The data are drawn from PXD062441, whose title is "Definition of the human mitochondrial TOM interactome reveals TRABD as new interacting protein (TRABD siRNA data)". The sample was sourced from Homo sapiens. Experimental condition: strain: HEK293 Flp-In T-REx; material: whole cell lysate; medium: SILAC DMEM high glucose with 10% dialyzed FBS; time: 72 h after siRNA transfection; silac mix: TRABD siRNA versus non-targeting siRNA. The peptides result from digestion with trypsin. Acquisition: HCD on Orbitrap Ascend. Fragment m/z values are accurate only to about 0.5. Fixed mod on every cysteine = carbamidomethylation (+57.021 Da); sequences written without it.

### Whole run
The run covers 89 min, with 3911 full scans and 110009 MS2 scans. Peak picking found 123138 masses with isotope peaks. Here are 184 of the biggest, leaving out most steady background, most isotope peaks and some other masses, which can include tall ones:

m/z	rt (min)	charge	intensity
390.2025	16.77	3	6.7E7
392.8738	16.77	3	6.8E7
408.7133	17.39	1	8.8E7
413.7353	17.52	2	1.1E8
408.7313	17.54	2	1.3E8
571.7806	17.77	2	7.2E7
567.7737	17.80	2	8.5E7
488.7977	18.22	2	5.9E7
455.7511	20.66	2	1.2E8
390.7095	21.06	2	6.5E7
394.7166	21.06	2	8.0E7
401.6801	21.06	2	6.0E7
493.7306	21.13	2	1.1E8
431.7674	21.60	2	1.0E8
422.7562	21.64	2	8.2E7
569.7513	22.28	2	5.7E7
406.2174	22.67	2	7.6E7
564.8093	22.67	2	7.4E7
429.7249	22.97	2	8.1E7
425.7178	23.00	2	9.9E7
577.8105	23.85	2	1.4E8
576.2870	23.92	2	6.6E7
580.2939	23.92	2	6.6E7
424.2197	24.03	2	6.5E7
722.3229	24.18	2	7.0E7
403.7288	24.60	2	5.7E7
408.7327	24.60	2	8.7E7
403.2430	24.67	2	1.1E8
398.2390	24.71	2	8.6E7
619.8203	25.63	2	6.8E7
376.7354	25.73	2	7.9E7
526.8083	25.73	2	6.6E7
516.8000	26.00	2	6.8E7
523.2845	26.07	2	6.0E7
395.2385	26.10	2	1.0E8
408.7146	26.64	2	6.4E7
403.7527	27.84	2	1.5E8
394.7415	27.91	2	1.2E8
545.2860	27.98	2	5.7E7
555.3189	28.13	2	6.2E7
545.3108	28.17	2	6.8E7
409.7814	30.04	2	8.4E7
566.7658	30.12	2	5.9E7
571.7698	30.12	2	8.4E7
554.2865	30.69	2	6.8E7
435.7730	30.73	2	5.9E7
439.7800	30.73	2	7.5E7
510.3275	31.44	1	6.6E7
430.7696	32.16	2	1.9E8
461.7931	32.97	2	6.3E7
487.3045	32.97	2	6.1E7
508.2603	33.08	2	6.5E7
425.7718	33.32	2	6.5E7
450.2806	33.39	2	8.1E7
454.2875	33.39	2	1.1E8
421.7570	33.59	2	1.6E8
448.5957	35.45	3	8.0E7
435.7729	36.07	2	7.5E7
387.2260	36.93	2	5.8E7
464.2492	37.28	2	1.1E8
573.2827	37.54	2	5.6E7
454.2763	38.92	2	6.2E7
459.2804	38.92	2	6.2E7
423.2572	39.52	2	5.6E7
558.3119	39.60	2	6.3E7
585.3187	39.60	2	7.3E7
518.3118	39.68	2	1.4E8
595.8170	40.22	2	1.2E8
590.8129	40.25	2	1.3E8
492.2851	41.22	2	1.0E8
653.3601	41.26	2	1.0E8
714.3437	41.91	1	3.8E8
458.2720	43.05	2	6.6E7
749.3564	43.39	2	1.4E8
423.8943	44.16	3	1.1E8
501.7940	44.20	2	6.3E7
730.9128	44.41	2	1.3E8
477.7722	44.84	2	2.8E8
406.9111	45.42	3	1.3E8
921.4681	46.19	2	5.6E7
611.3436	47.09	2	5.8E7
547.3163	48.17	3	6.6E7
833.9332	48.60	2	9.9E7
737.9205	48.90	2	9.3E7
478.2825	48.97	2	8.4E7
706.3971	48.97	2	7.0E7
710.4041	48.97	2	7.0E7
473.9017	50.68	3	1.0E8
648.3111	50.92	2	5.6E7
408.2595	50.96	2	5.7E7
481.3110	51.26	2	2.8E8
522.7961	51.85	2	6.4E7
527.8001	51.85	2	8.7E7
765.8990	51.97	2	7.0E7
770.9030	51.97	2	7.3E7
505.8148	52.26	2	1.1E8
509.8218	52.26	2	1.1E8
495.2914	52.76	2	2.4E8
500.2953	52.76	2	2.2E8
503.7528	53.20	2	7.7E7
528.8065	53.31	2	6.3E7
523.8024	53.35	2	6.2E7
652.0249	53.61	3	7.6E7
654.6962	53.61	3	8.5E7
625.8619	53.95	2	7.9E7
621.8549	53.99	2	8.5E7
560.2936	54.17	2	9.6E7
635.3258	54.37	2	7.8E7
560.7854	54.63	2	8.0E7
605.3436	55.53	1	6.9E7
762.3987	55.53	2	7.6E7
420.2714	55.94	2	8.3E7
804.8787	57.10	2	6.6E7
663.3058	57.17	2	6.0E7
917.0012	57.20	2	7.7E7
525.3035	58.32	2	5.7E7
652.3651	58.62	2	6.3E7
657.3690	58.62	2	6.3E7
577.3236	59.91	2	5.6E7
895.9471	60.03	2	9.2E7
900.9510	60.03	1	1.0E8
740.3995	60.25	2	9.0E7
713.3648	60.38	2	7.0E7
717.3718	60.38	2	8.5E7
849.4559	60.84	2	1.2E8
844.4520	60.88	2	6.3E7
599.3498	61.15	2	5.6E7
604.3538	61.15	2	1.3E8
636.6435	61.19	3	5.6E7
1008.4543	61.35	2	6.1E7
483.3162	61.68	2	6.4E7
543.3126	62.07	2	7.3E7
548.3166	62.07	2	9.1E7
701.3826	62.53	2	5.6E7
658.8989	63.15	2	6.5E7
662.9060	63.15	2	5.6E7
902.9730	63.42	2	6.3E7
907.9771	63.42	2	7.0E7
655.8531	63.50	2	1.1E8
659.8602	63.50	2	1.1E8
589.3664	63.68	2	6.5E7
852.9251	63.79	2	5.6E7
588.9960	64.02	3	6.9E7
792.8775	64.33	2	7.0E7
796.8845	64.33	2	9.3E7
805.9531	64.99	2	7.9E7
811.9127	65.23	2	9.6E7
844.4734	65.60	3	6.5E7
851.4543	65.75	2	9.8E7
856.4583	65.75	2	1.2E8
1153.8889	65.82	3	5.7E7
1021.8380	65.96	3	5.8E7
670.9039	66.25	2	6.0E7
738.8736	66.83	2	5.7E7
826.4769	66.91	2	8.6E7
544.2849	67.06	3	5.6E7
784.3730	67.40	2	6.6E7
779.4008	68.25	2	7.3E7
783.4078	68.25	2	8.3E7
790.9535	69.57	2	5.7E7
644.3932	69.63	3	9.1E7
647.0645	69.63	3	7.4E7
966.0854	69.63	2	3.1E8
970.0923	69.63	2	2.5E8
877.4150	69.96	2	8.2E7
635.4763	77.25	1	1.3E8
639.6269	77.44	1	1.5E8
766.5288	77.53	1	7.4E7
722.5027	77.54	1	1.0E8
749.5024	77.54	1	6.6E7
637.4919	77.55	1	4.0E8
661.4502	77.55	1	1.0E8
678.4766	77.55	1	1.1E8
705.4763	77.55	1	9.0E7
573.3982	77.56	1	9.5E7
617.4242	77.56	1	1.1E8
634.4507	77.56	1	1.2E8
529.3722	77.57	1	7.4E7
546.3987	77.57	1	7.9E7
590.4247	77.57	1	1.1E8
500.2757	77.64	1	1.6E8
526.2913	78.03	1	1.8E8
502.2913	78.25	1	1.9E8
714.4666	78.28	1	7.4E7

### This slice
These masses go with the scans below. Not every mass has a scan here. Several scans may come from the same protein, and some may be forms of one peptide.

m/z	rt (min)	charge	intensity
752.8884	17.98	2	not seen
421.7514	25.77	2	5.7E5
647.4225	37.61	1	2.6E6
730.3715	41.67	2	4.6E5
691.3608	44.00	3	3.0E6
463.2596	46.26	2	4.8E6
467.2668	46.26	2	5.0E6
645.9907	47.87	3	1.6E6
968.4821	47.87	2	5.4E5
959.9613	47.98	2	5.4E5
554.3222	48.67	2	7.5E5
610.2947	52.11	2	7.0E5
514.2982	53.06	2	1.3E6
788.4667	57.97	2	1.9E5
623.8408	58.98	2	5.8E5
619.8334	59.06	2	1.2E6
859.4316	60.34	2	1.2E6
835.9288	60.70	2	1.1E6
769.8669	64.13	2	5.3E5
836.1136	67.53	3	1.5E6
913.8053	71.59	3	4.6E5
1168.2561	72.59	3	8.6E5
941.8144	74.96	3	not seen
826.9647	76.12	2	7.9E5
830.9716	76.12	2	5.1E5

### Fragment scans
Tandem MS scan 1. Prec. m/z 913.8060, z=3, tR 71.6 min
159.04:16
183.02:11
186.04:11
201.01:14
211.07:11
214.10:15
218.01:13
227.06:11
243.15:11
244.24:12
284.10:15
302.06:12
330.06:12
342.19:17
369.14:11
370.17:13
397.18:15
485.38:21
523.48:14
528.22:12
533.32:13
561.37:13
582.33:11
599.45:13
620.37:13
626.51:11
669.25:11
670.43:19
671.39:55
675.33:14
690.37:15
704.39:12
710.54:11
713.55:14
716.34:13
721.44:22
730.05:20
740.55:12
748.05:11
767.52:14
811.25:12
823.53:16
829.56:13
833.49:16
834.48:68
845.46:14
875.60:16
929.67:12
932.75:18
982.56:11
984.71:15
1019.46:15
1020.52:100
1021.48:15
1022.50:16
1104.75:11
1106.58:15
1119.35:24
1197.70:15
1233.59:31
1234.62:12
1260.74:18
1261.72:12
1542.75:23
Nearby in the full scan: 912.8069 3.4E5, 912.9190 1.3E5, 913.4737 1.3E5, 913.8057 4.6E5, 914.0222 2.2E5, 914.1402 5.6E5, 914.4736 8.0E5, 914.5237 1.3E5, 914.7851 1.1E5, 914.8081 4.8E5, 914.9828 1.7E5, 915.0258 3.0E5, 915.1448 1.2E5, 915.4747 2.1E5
Interpretation: EGDLLFTVAK(+8.01)DPIVNVWYSVNGER(+10.01), probability 0.99
Identified fragments: 485.38 y4, 243.15 y4²⁺, 671.39 y6, 834.48 y7, 1020.52 y8, 1233.59 y10, 1542.75 y13, 829.56 y14²⁺, 982.56 y17²⁺, 1106.58 y19²⁺, 302.06 b3, 528.22 b5, 675.33 b6, 875.60 b8, 1197.70 b11, 599.45 b11²⁺, 704.39 b13²⁺, 811.25 b15²⁺, 284.10 b3-H2O, 397.18 b4-H2O, 159.04 imm W, 1021.48 y8 iso1, 1234.62 y10 iso1

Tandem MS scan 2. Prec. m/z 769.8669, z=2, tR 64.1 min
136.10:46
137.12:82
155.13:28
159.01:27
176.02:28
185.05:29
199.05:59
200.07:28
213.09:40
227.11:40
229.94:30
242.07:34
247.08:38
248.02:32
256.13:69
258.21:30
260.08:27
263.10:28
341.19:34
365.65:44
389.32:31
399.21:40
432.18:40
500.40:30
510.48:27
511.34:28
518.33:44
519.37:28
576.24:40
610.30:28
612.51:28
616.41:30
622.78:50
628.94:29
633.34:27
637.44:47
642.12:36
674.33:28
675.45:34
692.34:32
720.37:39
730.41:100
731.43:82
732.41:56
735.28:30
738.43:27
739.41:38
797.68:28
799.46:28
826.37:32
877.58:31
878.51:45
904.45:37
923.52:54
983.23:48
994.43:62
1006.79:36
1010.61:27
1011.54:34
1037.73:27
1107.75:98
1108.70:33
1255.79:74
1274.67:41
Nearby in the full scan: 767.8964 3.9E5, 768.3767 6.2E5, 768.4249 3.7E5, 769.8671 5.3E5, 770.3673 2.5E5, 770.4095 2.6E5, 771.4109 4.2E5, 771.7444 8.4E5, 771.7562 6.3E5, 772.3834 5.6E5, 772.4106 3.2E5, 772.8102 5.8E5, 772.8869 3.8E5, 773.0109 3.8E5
Interpretation: FFHLAFEEEFGR(+10.01), probability 0.99
Identified fragments: 185.05 y1, 242.07 y2, 389.32 y3, 518.33 y4, 923.52 y7, 994.43 y8, 1107.75 y9, 622.78 y10²⁺, 432.18 b3, 616.41 b5, 511.34 b8²⁺, 1108.70 y9 iso1

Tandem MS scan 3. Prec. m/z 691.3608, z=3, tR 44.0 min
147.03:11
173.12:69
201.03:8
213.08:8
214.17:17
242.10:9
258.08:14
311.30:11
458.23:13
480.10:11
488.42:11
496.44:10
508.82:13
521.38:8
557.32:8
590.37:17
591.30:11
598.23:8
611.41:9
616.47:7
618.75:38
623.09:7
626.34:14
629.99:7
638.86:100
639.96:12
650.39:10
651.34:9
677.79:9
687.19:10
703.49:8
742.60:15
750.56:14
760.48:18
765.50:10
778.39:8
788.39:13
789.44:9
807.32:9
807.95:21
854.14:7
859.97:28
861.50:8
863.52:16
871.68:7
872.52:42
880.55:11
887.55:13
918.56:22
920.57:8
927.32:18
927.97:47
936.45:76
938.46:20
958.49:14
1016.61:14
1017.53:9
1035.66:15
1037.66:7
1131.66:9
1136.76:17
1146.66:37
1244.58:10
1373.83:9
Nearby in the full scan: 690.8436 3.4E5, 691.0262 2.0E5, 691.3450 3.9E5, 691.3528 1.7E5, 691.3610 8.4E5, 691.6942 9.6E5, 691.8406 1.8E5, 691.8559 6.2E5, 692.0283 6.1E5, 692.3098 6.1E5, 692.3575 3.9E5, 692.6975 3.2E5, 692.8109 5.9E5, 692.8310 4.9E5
Interpretation: SIQEIQELDK(+8.01)DDESLR(+10.01)K(+8.01), probability 0.99
Identified fragments: 521.38 y4, 650.39 y5, 765.50 y6, 880.55 y7, 1016.61 y8, 508.82 y8²⁺, 1131.66 y9, 1244.58 y10, 623.09 y10²⁺, 1373.83 y11, 687.19 y11²⁺, 807.95 y13²⁺, 872.52 y14²⁺, 936.45 y15²⁺, 201.03 b2, 458.23 b4, 557.32 y9-H2O²⁺, 742.60 y12-H2O²⁺, 618.75 y15-H2O³⁺, 311.30 b3-H2O, 173.12 a2, 863.52 y7-NH3 or y14-H2O²⁺, 927.97 y15-NH3²⁺ or y15-H2O²⁺, 1017.53 y8 iso1

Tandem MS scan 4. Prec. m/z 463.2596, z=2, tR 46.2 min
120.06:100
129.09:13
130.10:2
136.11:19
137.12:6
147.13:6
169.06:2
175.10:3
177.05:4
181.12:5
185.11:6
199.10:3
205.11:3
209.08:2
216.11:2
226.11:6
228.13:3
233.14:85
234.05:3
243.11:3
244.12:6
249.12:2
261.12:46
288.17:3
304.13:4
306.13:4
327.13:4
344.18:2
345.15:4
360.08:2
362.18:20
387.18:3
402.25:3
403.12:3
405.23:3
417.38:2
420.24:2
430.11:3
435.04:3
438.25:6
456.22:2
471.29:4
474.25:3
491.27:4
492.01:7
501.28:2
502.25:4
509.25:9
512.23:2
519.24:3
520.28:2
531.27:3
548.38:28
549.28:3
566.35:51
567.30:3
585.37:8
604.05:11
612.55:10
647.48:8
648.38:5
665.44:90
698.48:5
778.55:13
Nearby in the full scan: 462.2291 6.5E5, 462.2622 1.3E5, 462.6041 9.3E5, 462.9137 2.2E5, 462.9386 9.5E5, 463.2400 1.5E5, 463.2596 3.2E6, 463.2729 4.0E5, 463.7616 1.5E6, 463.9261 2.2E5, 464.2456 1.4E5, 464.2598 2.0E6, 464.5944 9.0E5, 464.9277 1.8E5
Interpretation: FLVGFTNK, probability 0.99
Identified fragments: 147.13 y1, 261.12 y2, 362.18 y3, 509.25 y4, 566.35 y5, 665.44 y6, 778.55 y7, 417.38 b4, 129.09 y1-H2O, 344.18 y3-H2O, 345.15 y3-NH3, 491.27 y4-H2O, 548.38 y5-H2O, 233.14 a2, 647.48 b6-H2O or y6-H2O, 567.30 y5 iso1

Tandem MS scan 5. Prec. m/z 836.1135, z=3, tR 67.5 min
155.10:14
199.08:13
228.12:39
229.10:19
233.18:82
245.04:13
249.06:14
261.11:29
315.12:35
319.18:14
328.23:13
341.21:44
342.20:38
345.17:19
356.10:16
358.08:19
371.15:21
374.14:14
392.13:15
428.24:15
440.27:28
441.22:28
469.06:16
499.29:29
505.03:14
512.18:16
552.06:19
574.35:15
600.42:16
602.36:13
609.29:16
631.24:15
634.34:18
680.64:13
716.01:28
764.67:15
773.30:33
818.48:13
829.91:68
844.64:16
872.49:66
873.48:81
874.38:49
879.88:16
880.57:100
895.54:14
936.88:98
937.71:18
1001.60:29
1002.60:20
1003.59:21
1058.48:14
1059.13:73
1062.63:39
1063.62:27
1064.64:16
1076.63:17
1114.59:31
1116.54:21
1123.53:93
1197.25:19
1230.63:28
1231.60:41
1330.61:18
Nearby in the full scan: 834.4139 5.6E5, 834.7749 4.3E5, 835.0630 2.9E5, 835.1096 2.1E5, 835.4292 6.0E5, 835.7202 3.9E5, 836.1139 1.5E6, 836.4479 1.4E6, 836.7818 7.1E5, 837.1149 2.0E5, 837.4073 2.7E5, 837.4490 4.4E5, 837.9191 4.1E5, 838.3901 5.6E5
Interpretation: LFEDELTLDNLTR(+10.01)PQLVALCK(+8.01), probability 0.99
Identified fragments: 155.10 y1, 315.12 y2, 428.24 y3, 499.29 y4, 469.06 y8²⁺, 552.06 y9²⁺, 602.36 y10²⁺, 716.01 y12²⁺, 773.30 y13²⁺, 829.91 y14²⁺, 880.57 y15²⁺, 936.88 y16²⁺, 1001.60 y17²⁺, 1059.13 y18²⁺, 1123.53 y19²⁺, 1197.25 y20²⁺, 261.11 b2, 505.03 b4, 634.34 b5, 1076.63 b9, 1058.48 b9-H2O, 233.18 a2

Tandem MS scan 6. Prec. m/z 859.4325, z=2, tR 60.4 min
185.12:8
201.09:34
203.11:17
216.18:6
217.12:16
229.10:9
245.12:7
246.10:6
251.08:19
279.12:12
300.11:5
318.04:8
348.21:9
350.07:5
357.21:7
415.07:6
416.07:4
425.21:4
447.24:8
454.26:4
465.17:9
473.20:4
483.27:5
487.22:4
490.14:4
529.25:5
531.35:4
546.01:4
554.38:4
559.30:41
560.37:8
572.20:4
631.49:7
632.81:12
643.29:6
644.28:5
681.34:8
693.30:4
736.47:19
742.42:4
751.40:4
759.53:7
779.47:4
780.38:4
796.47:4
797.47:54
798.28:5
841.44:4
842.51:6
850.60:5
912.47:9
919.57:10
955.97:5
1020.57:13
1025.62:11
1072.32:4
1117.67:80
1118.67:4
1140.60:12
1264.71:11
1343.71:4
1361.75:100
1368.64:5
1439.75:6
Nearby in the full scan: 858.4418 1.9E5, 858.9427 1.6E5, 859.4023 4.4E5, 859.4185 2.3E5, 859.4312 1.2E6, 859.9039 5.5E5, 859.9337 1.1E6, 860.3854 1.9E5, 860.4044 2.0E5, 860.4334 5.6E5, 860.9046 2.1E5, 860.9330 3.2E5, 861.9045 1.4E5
Interpretation: DLQPFPTCQALVYR(+10.01), probability 0.99
Identified fragments: 185.12 y1, 348.21 y2, 447.24 y3, 560.37 y4, 631.49 y5, 759.53 y6, 919.57 y7, 1020.57 y8, 1117.67 y9, 559.30 y9²⁺, 1264.71 y10, 632.81 y10²⁺, 1361.75 y11, 229.10 b2, 357.21 b3, 454.26 b4, 742.42 y6-NH3, 1343.71 y11-H2O, 736.47 y12-H2O²⁺, 681.34 b6-NH3, 1140.60 b10-H2O, 201.09 a2, 850.60 prec-H2O²⁺, 1118.67 y9 iso1

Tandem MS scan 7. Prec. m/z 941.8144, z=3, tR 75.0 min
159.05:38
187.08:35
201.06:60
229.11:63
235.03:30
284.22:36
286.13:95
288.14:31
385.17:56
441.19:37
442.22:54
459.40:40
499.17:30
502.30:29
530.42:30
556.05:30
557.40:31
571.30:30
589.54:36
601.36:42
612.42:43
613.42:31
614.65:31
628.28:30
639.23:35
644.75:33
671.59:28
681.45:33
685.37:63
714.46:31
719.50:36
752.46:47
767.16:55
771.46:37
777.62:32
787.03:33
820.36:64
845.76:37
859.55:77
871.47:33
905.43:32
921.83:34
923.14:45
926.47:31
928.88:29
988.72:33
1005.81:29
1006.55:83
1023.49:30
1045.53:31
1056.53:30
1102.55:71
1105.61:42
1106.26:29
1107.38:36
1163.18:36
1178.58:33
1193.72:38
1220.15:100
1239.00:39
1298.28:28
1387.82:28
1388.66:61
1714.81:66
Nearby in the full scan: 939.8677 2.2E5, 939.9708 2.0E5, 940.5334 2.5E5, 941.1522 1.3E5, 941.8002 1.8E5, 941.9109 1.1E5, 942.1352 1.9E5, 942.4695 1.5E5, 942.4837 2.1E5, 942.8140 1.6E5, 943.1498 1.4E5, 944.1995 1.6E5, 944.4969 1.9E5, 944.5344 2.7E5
Interpretation: DLGVLDVIFHPTQPWVFSSGADGTVR(+10.01), probability 0.99
Identified fragments: 284.22 y2, 442.22 y4, 557.40 y5, 628.28 y6, 685.37 y7, 859.55 y9, 1006.55 y10, 1105.61 y11, 1388.66 y13, 1714.81 y16, 926.47 y17²⁺, 1056.53 y19²⁺, 1106.26 y20²⁺, 1298.28 y24²⁺, 229.11 b2, 286.13 b3, 767.16 b14²⁺, 201.06 a2, 385.17 b4 or y3, 1220.15 y22²⁺ or b23²⁺, 159.05 imm W

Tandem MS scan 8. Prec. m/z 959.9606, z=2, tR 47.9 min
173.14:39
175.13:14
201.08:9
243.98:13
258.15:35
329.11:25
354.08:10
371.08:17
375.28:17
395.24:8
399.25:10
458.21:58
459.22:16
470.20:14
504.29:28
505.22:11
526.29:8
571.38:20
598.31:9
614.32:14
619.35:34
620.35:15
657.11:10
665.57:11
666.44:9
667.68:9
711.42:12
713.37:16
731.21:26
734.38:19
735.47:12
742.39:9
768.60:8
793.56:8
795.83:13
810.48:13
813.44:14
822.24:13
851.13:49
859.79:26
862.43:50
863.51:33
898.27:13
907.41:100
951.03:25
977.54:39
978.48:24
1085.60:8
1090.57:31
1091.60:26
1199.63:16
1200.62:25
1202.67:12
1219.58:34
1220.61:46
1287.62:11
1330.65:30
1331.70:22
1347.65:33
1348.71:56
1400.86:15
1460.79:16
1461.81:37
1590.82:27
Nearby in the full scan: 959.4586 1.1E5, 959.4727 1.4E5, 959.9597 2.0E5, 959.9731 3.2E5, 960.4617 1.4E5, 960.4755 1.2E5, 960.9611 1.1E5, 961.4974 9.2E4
Relative to scan 3, this peptide measures about 153.15 Da lighter. Recurring here: scan 3's b2 and b4. Moved by the same mass, divided by the ion's charge: that scan's y14²⁺ to 795.83 (y13²⁺ here).
Interpretation: SIQEIQ(+0.98)ELDKDDESLR, probability 0.70
Identified fragments: 175.13 y1, 375.28 y3, 504.29 y4, 619.35 y5, 734.38 y6, 862.43 y7, 977.54 y8, 1090.57 y9, 1219.58 y10, 1348.71 y11, 1461.81 y12, 1590.82 y13, 795.83 y13²⁺, 201.08 b2, 329.11 b3, 458.21 b4, 571.38 b5, 1202.67 y10-NH3, 173.14 a2, 951.03 prec-H2O²⁺, 459.22 b4 iso1, 505.22 y4 iso1, 620.35 y5 iso1, 863.51 y7 iso1, 978.48 y8 iso1, 1091.60 y9 iso1

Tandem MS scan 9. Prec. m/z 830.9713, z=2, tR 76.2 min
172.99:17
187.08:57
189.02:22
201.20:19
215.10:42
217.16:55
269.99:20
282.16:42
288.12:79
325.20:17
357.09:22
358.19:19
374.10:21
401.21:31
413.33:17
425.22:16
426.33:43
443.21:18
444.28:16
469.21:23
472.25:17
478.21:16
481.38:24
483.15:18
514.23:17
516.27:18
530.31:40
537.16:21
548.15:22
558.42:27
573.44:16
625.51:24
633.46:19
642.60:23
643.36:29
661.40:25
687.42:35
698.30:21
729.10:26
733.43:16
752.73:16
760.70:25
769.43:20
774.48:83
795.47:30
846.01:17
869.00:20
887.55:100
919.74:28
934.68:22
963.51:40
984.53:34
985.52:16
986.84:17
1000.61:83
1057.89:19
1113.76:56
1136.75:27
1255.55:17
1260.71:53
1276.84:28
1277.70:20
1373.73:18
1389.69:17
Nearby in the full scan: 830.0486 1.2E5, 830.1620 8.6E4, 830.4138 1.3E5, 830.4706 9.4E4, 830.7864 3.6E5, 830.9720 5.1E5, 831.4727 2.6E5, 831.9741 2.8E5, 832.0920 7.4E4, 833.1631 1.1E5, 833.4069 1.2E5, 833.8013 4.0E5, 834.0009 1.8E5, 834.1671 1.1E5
Interpretation: SEALFLLLSNFTGLK(+8.01), probability 0.99
Identified fragments: 325.20 y3, 426.33 y4, 573.44 y5, 687.42 y6, 774.48 y7, 887.55 y8, 1000.61 y9, 1113.76 y10, 1260.71 y11, 1373.73 y12, 217.16 b2, 288.12 b3, 401.21 b4, 661.40 b6, 530.31 b5-H2O, 643.36 b6-H2O, 633.46 a6

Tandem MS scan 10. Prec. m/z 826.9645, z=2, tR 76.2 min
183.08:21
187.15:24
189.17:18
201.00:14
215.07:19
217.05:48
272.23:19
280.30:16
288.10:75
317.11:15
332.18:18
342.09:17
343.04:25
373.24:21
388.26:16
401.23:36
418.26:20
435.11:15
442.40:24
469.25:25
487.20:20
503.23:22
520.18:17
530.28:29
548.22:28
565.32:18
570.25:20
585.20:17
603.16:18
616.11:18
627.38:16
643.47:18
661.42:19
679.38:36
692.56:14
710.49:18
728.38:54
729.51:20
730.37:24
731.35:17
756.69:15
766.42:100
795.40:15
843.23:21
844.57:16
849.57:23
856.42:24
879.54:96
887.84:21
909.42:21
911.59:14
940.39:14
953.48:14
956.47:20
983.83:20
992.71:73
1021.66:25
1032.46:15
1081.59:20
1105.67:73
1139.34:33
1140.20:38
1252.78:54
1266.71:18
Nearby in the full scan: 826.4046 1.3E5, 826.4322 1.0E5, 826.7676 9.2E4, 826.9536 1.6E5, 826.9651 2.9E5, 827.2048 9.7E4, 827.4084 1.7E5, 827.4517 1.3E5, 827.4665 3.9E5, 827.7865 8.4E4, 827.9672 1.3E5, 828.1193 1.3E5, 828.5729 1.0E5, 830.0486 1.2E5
Relative to scan 9, this peptide measures about 8.01 Da lighter. Recurring here: that scan's b2, b3, b4 and b6. Shifted by that mass: scan 9's y3 to 317.11, y4 to 418.26, y5 to 565.32, y6 to 679.38, y7 to 766.42.
Interpretation: SEALFLLLSNFTGLK, probability 0.99
Identified fragments: 317.11 y3, 418.26 y4, 565.32 y5, 679.38 y6, 766.42 y7, 879.54 y8, 992.71 y9, 1105.67 y10, 1252.78 y11, 217.05 b2, 288.10 b3, 401.23 b4, 548.22 b5, 661.42 b6, 530.28 b5-H2O, 956.47 b9-H2O, 189.17 a2, 373.24 a4

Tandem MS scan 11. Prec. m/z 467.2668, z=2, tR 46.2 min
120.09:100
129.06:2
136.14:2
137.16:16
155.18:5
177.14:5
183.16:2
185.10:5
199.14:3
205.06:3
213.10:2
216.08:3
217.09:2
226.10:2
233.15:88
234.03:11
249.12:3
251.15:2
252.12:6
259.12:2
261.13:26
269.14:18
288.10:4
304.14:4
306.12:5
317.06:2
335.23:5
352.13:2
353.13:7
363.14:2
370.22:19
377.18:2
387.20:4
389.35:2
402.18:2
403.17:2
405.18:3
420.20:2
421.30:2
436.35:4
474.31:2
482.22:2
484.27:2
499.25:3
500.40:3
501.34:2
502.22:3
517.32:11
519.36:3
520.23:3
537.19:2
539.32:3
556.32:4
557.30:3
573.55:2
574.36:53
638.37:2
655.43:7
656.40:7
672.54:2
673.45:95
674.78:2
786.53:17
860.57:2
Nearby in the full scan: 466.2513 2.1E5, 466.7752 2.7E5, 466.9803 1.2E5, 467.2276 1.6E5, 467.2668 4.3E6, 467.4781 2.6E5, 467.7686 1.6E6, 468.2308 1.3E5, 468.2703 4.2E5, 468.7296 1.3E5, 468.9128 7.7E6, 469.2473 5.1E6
Relative to scan 4, the neutral mass is about 8.01 Da heavier. Moved by the same mass: scan 4's y1 to 155.18, y2 to 269.14, y3 to 370.22, y4 to 517.32, y5 to 574.36.
Interpretation: FLVGFTNK(+8.01), probability 0.99
Identified fragments: 155.18 y1, 269.14 y2, 370.22 y3, 517.32 y4, 574.36 y5, 673.45 y6, 786.53 y7, 261.13 b2, 137.16 y1-H2O, 251.15 y2-H2O, 252.12 y2-NH3, 353.13 y3-NH3, 499.25 y4-H2O, 556.32 y5-H2O, 655.43 y6-H2O, 233.15 a2

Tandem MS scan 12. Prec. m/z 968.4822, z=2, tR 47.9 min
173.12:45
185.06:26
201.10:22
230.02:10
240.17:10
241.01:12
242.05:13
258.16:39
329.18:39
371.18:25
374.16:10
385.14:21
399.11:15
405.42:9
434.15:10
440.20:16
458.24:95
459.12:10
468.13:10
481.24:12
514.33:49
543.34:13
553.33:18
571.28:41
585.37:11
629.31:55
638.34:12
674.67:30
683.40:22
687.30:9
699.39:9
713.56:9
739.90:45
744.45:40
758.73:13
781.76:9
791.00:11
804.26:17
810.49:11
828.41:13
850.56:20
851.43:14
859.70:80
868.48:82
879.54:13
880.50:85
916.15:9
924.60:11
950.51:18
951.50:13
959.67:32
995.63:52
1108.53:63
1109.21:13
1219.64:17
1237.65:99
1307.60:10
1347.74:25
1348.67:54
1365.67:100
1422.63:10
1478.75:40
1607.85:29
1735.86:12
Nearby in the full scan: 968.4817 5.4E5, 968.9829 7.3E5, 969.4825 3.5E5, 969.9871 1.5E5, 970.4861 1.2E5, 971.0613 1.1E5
Against scan 3, the neutral mass is about 136.11 Da lighter. Shared peaks include scan 3's b2 and b4. Shifted by that mass: scan 3's y4 to 385.14 (y3 here), y5 to 514.33 (y4 here), y6 to 629.31 (y5 here), y7 to 744.45 (y6 here), y8 to 880.50 (y7 here).
Interpretation: SIQEIQELDK(+8.01)DDESLR(+10.01), probability 0.99
Identified fragments: 185.06 y1, 385.14 y3, 514.33 y4, 629.31 y5, 744.45 y6, 880.50 y7, 995.63 y8, 1108.53 y9, 1237.65 y10, 1365.67 y11, 683.40 y11²⁺, 1478.75 y12, 739.90 y12²⁺, 1607.85 y13, 1735.86 y14, 868.48 y14²⁺, 201.10 b2, 329.18 b3, 458.24 b4, 571.28 b5, 699.39 b6, 828.41 b7, 1307.60 b11, 1422.63 b12, 1219.64 y10-H2O, 1347.74 y11-H2O, 1348.67 y11-NH3, 916.15 y15-H2O²⁺, 440.20 b4-H2O, 553.33 b5-H2O, 810.49 b7-H2O, 173.12 a2, 543.34 a5, 959.67 prec-H2O²⁺, 459.12 b4 iso1

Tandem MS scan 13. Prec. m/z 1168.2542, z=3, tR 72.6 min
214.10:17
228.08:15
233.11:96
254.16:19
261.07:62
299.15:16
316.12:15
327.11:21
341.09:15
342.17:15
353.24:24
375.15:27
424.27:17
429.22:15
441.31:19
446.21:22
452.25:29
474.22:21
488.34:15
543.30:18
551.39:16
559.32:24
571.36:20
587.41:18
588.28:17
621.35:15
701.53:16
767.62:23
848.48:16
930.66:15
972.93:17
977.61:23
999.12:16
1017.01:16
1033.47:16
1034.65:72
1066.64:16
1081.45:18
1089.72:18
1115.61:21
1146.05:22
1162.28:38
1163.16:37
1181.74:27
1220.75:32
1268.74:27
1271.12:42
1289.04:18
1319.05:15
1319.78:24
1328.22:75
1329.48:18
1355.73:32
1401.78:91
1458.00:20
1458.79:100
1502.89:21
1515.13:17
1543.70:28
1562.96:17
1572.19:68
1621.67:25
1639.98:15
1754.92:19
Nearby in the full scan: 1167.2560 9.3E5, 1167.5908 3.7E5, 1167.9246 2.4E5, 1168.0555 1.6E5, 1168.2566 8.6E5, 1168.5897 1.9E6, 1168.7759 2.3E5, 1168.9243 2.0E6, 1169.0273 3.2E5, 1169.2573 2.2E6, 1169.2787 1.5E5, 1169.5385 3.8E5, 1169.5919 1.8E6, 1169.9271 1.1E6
Interpretation: LFVGGLNFNTDEQALEDHFSSFGPISEVVVVK(+8.01), probability 0.99
Identified fragments: 254.16 y2, 353.24 y3, 452.25 y4, 551.39 y5, 767.62 y7, 977.61 y9, 1034.65 y10, 1181.74 y11, 1268.74 y12, 1355.73 y13, 1502.89 y14, 1639.98 y15, 1754.92 y16, 999.12 y18²⁺, 1220.75 y22²⁺, 1271.12 y23²⁺, 1328.22 y24²⁺, 1401.78 y25²⁺, 1458.79 y26²⁺, 972.93 y26³⁺, 1515.13 y27²⁺, 1543.70 y28²⁺, 1572.19 y29²⁺, 1621.67 y30²⁺, 261.07 b2, 474.22 b5, 587.41 b6, 701.53 b7, 848.48 b8, 1089.72 y20-H2O²⁺, 342.17 b3-H2O, 233.11 a2, 559.32 a6, 1162.28 prec-H2O³⁺

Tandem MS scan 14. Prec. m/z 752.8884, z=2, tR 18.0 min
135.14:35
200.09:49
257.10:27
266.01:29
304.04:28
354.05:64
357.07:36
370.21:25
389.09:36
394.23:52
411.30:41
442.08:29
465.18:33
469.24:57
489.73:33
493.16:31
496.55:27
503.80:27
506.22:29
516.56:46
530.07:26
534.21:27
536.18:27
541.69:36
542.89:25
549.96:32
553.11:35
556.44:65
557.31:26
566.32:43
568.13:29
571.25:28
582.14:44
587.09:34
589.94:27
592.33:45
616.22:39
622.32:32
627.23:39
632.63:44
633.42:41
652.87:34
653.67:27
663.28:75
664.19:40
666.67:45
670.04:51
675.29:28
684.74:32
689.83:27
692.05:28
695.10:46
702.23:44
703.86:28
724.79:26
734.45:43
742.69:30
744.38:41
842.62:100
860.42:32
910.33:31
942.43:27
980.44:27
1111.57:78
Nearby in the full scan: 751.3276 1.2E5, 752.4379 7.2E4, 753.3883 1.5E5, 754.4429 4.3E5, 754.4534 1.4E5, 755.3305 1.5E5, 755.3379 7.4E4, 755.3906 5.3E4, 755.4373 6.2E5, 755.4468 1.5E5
Interpretation: none found

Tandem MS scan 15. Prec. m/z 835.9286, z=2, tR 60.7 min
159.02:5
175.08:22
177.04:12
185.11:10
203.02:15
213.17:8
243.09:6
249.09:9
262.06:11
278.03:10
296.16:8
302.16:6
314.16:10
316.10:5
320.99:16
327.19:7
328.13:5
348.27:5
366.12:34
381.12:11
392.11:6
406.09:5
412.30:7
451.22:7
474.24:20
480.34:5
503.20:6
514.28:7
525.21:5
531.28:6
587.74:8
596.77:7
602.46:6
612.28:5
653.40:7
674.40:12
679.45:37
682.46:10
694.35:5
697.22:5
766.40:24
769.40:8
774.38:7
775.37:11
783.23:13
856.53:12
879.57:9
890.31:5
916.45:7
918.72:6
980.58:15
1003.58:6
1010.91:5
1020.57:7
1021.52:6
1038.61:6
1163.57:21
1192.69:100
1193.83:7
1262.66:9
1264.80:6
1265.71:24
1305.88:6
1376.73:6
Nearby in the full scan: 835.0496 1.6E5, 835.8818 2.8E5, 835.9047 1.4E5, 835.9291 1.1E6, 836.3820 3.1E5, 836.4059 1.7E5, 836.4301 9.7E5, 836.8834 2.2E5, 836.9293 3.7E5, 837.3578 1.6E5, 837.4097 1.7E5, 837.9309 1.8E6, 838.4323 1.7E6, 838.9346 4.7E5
Interpretation: AMYLPDTLSPADQLK(+8.01), probability 0.99
Identified fragments: 679.45 y6, 766.40 y7, 879.57 y8, 980.58 y9, 1192.69 y11, 596.77 y11²⁺, 1305.88 y12, 653.40 y12²⁺, 203.02 b2, 366.12 b3, 185.11 b2-H2O, 348.27 b3-H2O, 774.38 b7-H2O, 775.37 b7-NH3, 175.08 a2, 451.22 a4, 1193.83 y11 iso1

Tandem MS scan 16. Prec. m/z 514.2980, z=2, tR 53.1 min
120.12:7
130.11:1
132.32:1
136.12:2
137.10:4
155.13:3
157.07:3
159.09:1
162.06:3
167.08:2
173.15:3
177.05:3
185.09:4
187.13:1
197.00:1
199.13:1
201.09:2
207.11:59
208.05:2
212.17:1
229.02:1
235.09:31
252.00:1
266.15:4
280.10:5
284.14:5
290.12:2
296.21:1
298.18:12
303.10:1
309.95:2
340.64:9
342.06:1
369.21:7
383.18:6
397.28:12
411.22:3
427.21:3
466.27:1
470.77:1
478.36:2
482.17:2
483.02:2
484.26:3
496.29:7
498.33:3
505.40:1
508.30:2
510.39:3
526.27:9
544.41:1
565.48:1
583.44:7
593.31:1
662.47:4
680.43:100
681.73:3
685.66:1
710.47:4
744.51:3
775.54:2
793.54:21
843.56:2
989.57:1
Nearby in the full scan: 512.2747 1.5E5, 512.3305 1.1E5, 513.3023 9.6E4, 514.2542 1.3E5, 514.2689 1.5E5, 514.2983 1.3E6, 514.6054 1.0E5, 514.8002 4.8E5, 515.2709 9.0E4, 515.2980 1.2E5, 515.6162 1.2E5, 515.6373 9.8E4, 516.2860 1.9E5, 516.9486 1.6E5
Interpretation: SFIPSLVEK(+8.01), probability 0.99
Identified fragments: 155.13 y1, 284.14 y2, 383.18 y3, 496.29 y4, 583.44 y5, 680.43 y6, 340.64 y6²⁺, 793.54 y7, 397.28 y7²⁺, 235.09 b2, 744.51 b7, 137.10 y1-H2O, 266.15 y2-H2O, 662.47 y6-H2O, 427.21 b4-H2O, 207.11 a2, 120.12 imm F

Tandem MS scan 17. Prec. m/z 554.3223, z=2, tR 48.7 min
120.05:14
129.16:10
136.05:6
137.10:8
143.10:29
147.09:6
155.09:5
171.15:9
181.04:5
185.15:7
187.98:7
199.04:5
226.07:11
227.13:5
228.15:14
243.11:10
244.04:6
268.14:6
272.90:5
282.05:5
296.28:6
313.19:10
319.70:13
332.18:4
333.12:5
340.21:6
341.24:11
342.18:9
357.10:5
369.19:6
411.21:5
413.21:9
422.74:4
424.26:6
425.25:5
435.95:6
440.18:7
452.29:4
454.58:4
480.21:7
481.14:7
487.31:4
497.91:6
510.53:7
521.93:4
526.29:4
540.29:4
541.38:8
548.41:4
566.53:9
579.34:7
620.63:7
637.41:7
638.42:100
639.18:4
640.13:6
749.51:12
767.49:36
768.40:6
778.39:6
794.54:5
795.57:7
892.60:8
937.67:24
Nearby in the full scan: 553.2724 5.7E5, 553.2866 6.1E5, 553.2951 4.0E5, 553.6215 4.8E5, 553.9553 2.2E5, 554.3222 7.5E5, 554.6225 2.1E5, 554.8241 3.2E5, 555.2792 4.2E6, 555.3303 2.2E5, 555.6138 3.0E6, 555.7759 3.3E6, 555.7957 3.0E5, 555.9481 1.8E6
Interpretation: GLGLEPTALAR(+10.01), probability 0.99
Identified fragments: 185.15 y1, 369.19 y3, 541.38 y5, 638.42 y6, 319.70 y6²⁺, 767.49 y7, 937.67 y9, 171.15 b2, 228.15 b3, 341.24 b4, 749.51 y7-H2O, 452.29 b5-H2O, 143.10 a2, 313.19 a4, 768.40 y7 iso1

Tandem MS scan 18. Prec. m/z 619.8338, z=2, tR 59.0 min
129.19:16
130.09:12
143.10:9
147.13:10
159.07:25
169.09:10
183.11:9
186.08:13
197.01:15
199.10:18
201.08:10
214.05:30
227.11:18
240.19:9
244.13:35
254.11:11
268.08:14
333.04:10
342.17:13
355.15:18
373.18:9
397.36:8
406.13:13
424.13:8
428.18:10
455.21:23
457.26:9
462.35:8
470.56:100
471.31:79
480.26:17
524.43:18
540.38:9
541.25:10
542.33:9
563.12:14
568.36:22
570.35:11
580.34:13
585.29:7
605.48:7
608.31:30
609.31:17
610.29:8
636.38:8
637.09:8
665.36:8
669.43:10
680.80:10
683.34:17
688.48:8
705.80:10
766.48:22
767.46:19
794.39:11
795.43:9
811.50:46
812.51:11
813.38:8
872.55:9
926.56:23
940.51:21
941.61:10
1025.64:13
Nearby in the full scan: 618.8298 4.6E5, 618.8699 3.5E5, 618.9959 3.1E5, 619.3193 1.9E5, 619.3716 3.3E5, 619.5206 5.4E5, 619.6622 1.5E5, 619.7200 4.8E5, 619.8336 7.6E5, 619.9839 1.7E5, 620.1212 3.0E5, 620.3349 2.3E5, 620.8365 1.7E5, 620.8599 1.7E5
Interpretation: VNVDPEDLIPK, probability 0.99
Identified fragments: 147.13 y1, 244.13 y2, 470.56 y4, 585.29 y5, 811.50 y7, 926.56 y8, 1025.64 y9, 570.35 y10²⁺, 214.05 b2, 428.18 b4, 129.19 y1-H2O, 568.36 y5-NH3, 197.01 b2-NH3, 636.38 b6-H2O, 186.08 a2, 812.51 y7 iso1

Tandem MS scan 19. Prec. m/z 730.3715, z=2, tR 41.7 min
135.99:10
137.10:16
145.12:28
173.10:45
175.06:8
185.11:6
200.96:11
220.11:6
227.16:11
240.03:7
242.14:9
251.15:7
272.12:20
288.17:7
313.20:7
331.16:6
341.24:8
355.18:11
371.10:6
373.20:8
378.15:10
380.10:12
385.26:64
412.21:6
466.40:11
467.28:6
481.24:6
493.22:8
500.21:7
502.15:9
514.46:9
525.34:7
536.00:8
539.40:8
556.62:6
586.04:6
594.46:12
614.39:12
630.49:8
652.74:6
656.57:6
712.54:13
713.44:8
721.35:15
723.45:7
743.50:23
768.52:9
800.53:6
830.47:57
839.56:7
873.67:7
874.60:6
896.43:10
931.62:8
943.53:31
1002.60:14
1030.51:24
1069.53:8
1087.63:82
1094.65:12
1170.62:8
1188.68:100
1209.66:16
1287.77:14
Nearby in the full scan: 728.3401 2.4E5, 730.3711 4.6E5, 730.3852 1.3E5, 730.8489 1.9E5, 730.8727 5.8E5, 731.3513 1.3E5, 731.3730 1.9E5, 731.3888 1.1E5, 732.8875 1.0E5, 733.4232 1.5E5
Interpretation: TAVTGSLSENDPLR, probability 0.99
Identified fragments: 175.06 y1, 288.17 y2, 385.26 y3, 614.39 y5, 743.50 y6, 830.47 y7, 943.53 y8, 1030.51 y9, 1087.63 y10, 1188.68 y11, 1287.77 y12, 173.10 b2, 272.12 b3, 373.20 b4, 630.49 b7, 1069.53 y10-H2O, 1170.62 y11-H2O, 355.18 b4-H2O, 412.21 b5-H2O, 145.12 a2, 721.35 prec-H2O²⁺

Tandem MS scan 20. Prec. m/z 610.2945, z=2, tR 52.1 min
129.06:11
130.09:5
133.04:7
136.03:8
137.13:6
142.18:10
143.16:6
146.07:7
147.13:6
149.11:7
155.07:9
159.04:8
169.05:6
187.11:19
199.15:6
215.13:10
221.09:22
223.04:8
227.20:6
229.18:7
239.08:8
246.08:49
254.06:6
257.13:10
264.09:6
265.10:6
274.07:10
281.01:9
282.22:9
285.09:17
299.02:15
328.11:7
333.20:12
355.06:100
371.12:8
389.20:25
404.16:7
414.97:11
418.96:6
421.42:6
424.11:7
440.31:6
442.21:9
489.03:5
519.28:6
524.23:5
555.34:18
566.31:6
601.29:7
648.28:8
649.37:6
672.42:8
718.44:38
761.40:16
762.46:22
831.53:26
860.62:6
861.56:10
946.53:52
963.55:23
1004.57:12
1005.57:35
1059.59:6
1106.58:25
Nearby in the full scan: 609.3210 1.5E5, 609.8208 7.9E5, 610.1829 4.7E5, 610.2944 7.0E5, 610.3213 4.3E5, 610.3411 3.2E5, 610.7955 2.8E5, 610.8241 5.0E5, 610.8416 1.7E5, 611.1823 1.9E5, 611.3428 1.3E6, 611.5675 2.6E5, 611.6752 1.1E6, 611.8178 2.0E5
Interpretation: CLDLYLCPR(+10.01), probability 0.99
Identified fragments: 282.22 y2, 442.21 y3, 555.34 y4, 718.44 y5, 831.53 y6, 946.53 y7, 1059.59 y8, 274.07 b2, 389.20 b3, 257.13 b2-NH3, 371.12 b3-H2O, 648.28 b5-NH3, 133.04 a1, 246.08 a2, 601.29 prec-H2O²⁺, 136.03 imm Y

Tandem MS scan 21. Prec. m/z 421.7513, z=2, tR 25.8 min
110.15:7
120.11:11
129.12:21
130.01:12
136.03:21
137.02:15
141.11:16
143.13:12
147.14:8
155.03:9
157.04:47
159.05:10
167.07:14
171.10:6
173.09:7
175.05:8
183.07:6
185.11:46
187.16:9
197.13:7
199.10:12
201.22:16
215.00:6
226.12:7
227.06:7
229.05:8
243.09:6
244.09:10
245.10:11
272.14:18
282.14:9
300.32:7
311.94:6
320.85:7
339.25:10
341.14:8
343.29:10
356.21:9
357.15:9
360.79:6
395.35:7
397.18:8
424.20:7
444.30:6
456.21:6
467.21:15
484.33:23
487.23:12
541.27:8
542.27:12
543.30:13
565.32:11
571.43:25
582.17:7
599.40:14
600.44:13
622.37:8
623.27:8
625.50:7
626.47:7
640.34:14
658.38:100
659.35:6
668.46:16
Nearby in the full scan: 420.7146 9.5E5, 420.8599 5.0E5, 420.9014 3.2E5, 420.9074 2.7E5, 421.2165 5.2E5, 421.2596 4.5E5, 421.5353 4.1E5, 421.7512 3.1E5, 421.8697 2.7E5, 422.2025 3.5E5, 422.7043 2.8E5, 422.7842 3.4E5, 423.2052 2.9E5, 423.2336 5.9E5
Interpretation: ALSSSVIR(+10.01), probability 0.90; or SPSTLLPK, probability 0.05
Identified fragments (first sequence): 397.18 y3, 484.33 y4, 571.43 y5, 658.38 y6, 272.14 b3, 341.14 b4-H2O, 157.04 a2, 244.09 a3, 167.07 y1-H2O or b2-H2O, 185.11 y1 or b2, 640.34 b7-H2O or y6-H2O, 659.35 y6 iso1

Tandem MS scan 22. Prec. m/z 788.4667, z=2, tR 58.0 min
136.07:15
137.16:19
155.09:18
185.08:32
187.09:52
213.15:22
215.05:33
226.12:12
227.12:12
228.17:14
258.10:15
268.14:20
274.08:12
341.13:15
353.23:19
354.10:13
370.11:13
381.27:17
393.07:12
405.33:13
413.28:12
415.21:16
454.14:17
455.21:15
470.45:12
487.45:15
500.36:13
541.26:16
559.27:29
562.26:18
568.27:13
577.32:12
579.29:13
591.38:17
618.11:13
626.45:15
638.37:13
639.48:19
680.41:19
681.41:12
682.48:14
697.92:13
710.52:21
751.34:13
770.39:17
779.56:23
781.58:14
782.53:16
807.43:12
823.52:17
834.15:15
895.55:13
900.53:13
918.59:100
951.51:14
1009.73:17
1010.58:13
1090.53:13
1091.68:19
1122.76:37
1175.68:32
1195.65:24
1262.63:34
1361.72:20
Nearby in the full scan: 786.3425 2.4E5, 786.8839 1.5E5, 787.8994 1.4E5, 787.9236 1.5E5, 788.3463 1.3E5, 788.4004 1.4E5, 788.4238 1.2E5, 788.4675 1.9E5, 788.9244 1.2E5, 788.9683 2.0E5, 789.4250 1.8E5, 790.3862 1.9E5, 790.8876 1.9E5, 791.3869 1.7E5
Interpretation: IVLQGNQLAALTQAK(+8.01), probability 0.99
Identified fragments: 155.09 y1, 226.12 y2, 568.27 y5, 639.48 y6, 710.52 y7, 823.52 y8, 951.51 y9, 1122.76 y11, 682.48 y13²⁺, 213.15 b2, 454.14 b4, 137.16 y1-H2O, 185.08 a2, 779.56 prec-H2O²⁺

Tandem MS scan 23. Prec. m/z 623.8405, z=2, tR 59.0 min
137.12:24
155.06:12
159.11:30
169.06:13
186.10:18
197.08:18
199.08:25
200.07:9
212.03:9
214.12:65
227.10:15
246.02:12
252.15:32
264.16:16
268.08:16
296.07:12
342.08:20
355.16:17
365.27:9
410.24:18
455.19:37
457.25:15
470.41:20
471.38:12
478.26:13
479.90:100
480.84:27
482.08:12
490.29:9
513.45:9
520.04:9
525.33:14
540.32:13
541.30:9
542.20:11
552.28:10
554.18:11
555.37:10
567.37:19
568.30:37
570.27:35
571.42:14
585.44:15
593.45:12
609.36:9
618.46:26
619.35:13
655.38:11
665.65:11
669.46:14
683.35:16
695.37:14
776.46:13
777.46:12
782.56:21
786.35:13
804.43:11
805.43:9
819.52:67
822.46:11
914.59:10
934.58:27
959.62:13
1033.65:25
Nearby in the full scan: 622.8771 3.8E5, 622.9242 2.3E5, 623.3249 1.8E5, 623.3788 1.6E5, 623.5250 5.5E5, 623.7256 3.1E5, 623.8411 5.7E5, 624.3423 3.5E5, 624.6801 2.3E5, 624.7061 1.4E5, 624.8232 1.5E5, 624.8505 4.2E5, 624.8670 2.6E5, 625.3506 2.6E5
Relative to scan 18, the neutral mass is about 8.01 Da heavier. Recurring here: scan 18's b2. Moved by the same mass: scan 18's y1 to 155.06, y2 to 252.15, y4 to 478.26, y5 to 593.45, y7 to 819.52.
Interpretation: VNVDPEDLIPK(+8.01), probability 0.99
Identified fragments: 155.06 y1, 252.15 y2, 365.27 y3, 478.26 y4, 593.45 y5, 819.52 y7, 934.58 y8, 1033.65 y9, 214.12 b2, 525.33 b5, 137.12 y1-H2O, 197.08 b2-NH3, 410.24 b4-H2O, 186.10 a2

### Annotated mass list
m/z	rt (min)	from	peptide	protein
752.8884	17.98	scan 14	not assigned	-
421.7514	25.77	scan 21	ALSSSVIR(+10.01)	NGDN
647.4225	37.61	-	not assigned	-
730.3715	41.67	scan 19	TAVTGSLSENDPLR	NGDN
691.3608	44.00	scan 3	SIQEIQELDK(+8.01)DDESLR(+10.01)K(+8.01)	ARHGDIA
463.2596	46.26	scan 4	FLVGFTNK	SSR1
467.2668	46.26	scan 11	FLVGFTNK(+8.01)	SSR1
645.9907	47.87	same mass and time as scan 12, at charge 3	SIQEIQELDK(+8.01)DDESLR(+10.01)	ARHGDIA
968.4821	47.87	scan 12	SIQEIQELDK(+8.01)DDESLR(+10.01)	ARHGDIA
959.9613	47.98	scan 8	SIQEIQ(+0.98)ELDKDDESLR (uncertain)	ARHGDIA, if the peptide is right
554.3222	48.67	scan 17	GLGLEPTALAR(+10.01)	IRGQ
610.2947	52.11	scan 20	CLDLYLCPR(+10.01)	BOP1
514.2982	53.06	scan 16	SFIPSLVEK(+8.01)	BOP1
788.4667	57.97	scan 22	IVLQGNQLAALTQAK(+8.01)	CHD8
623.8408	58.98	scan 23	VNVDPEDLIPK(+8.01)	BOP1
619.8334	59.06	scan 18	VNVDPEDLIPK	BOP1
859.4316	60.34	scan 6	DLQPFPTCQALVYR(+10.01)	BOP1
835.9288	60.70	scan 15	AMYLPDTLSPADQLK(+8.01)	LETM1
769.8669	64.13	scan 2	FFHLAFEEEFGR(+10.01)	EIF3I
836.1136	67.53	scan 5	LFEDELTLDNLTR(+10.01)PQLVALCK(+8.01)	LETM1
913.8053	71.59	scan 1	EGDLLFTVAK(+8.01)DPIVNVWYSVNGER(+10.01)	EIF3I
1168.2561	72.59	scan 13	LFVGGLNFNTDEQALEDHFSSFGPISEVVVVK(+8.01)	RBM3
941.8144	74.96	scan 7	DLGVLDVIFHPTQPWVFSSGADGTVR(+10.01)	BOP1
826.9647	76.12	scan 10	SEALFLLLSNFTGLK	OGFOD1
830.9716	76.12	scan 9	SEALFLLLSNFTGLK(+8.01)	OGFOD1

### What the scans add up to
- Scans 1 and 2: 2 peptides of Eukaryotic translation initiation factor 3 subunit I (EIF3I, Q13347). These scans cover residues 21-44 and 269-280 of its 325 residues.
- Scans 3 and 12: 2 peptides of Rho GDP-dissociation inhibitor 1 (ARHGDIA, P52565). These scans cover residues 34-50 of its 204 residues. Scan 8 may belong here too.
- Scans 5 and 15: 2 peptides of Mitochondrial proton/calcium exchanger protein (LETM1, O95202). These scans cover residues 311-331 and 420-434 of its 739 residues.
- Scans 6, 7, 16, 18, 20 and 23: 5 peptides of Ribosome biogenesis protein BOP1 (BOP1, Q14137). These scans cover residues 245-253, 367-375, 381-391, 397-410 and 718-743 of its 746 residues.
- Scans 19 and 21: 2 peptides of Neuroguidin (NGDN, Q8NEJ9). These scans cover residues 116-129 and 200-207 of its 315 residues.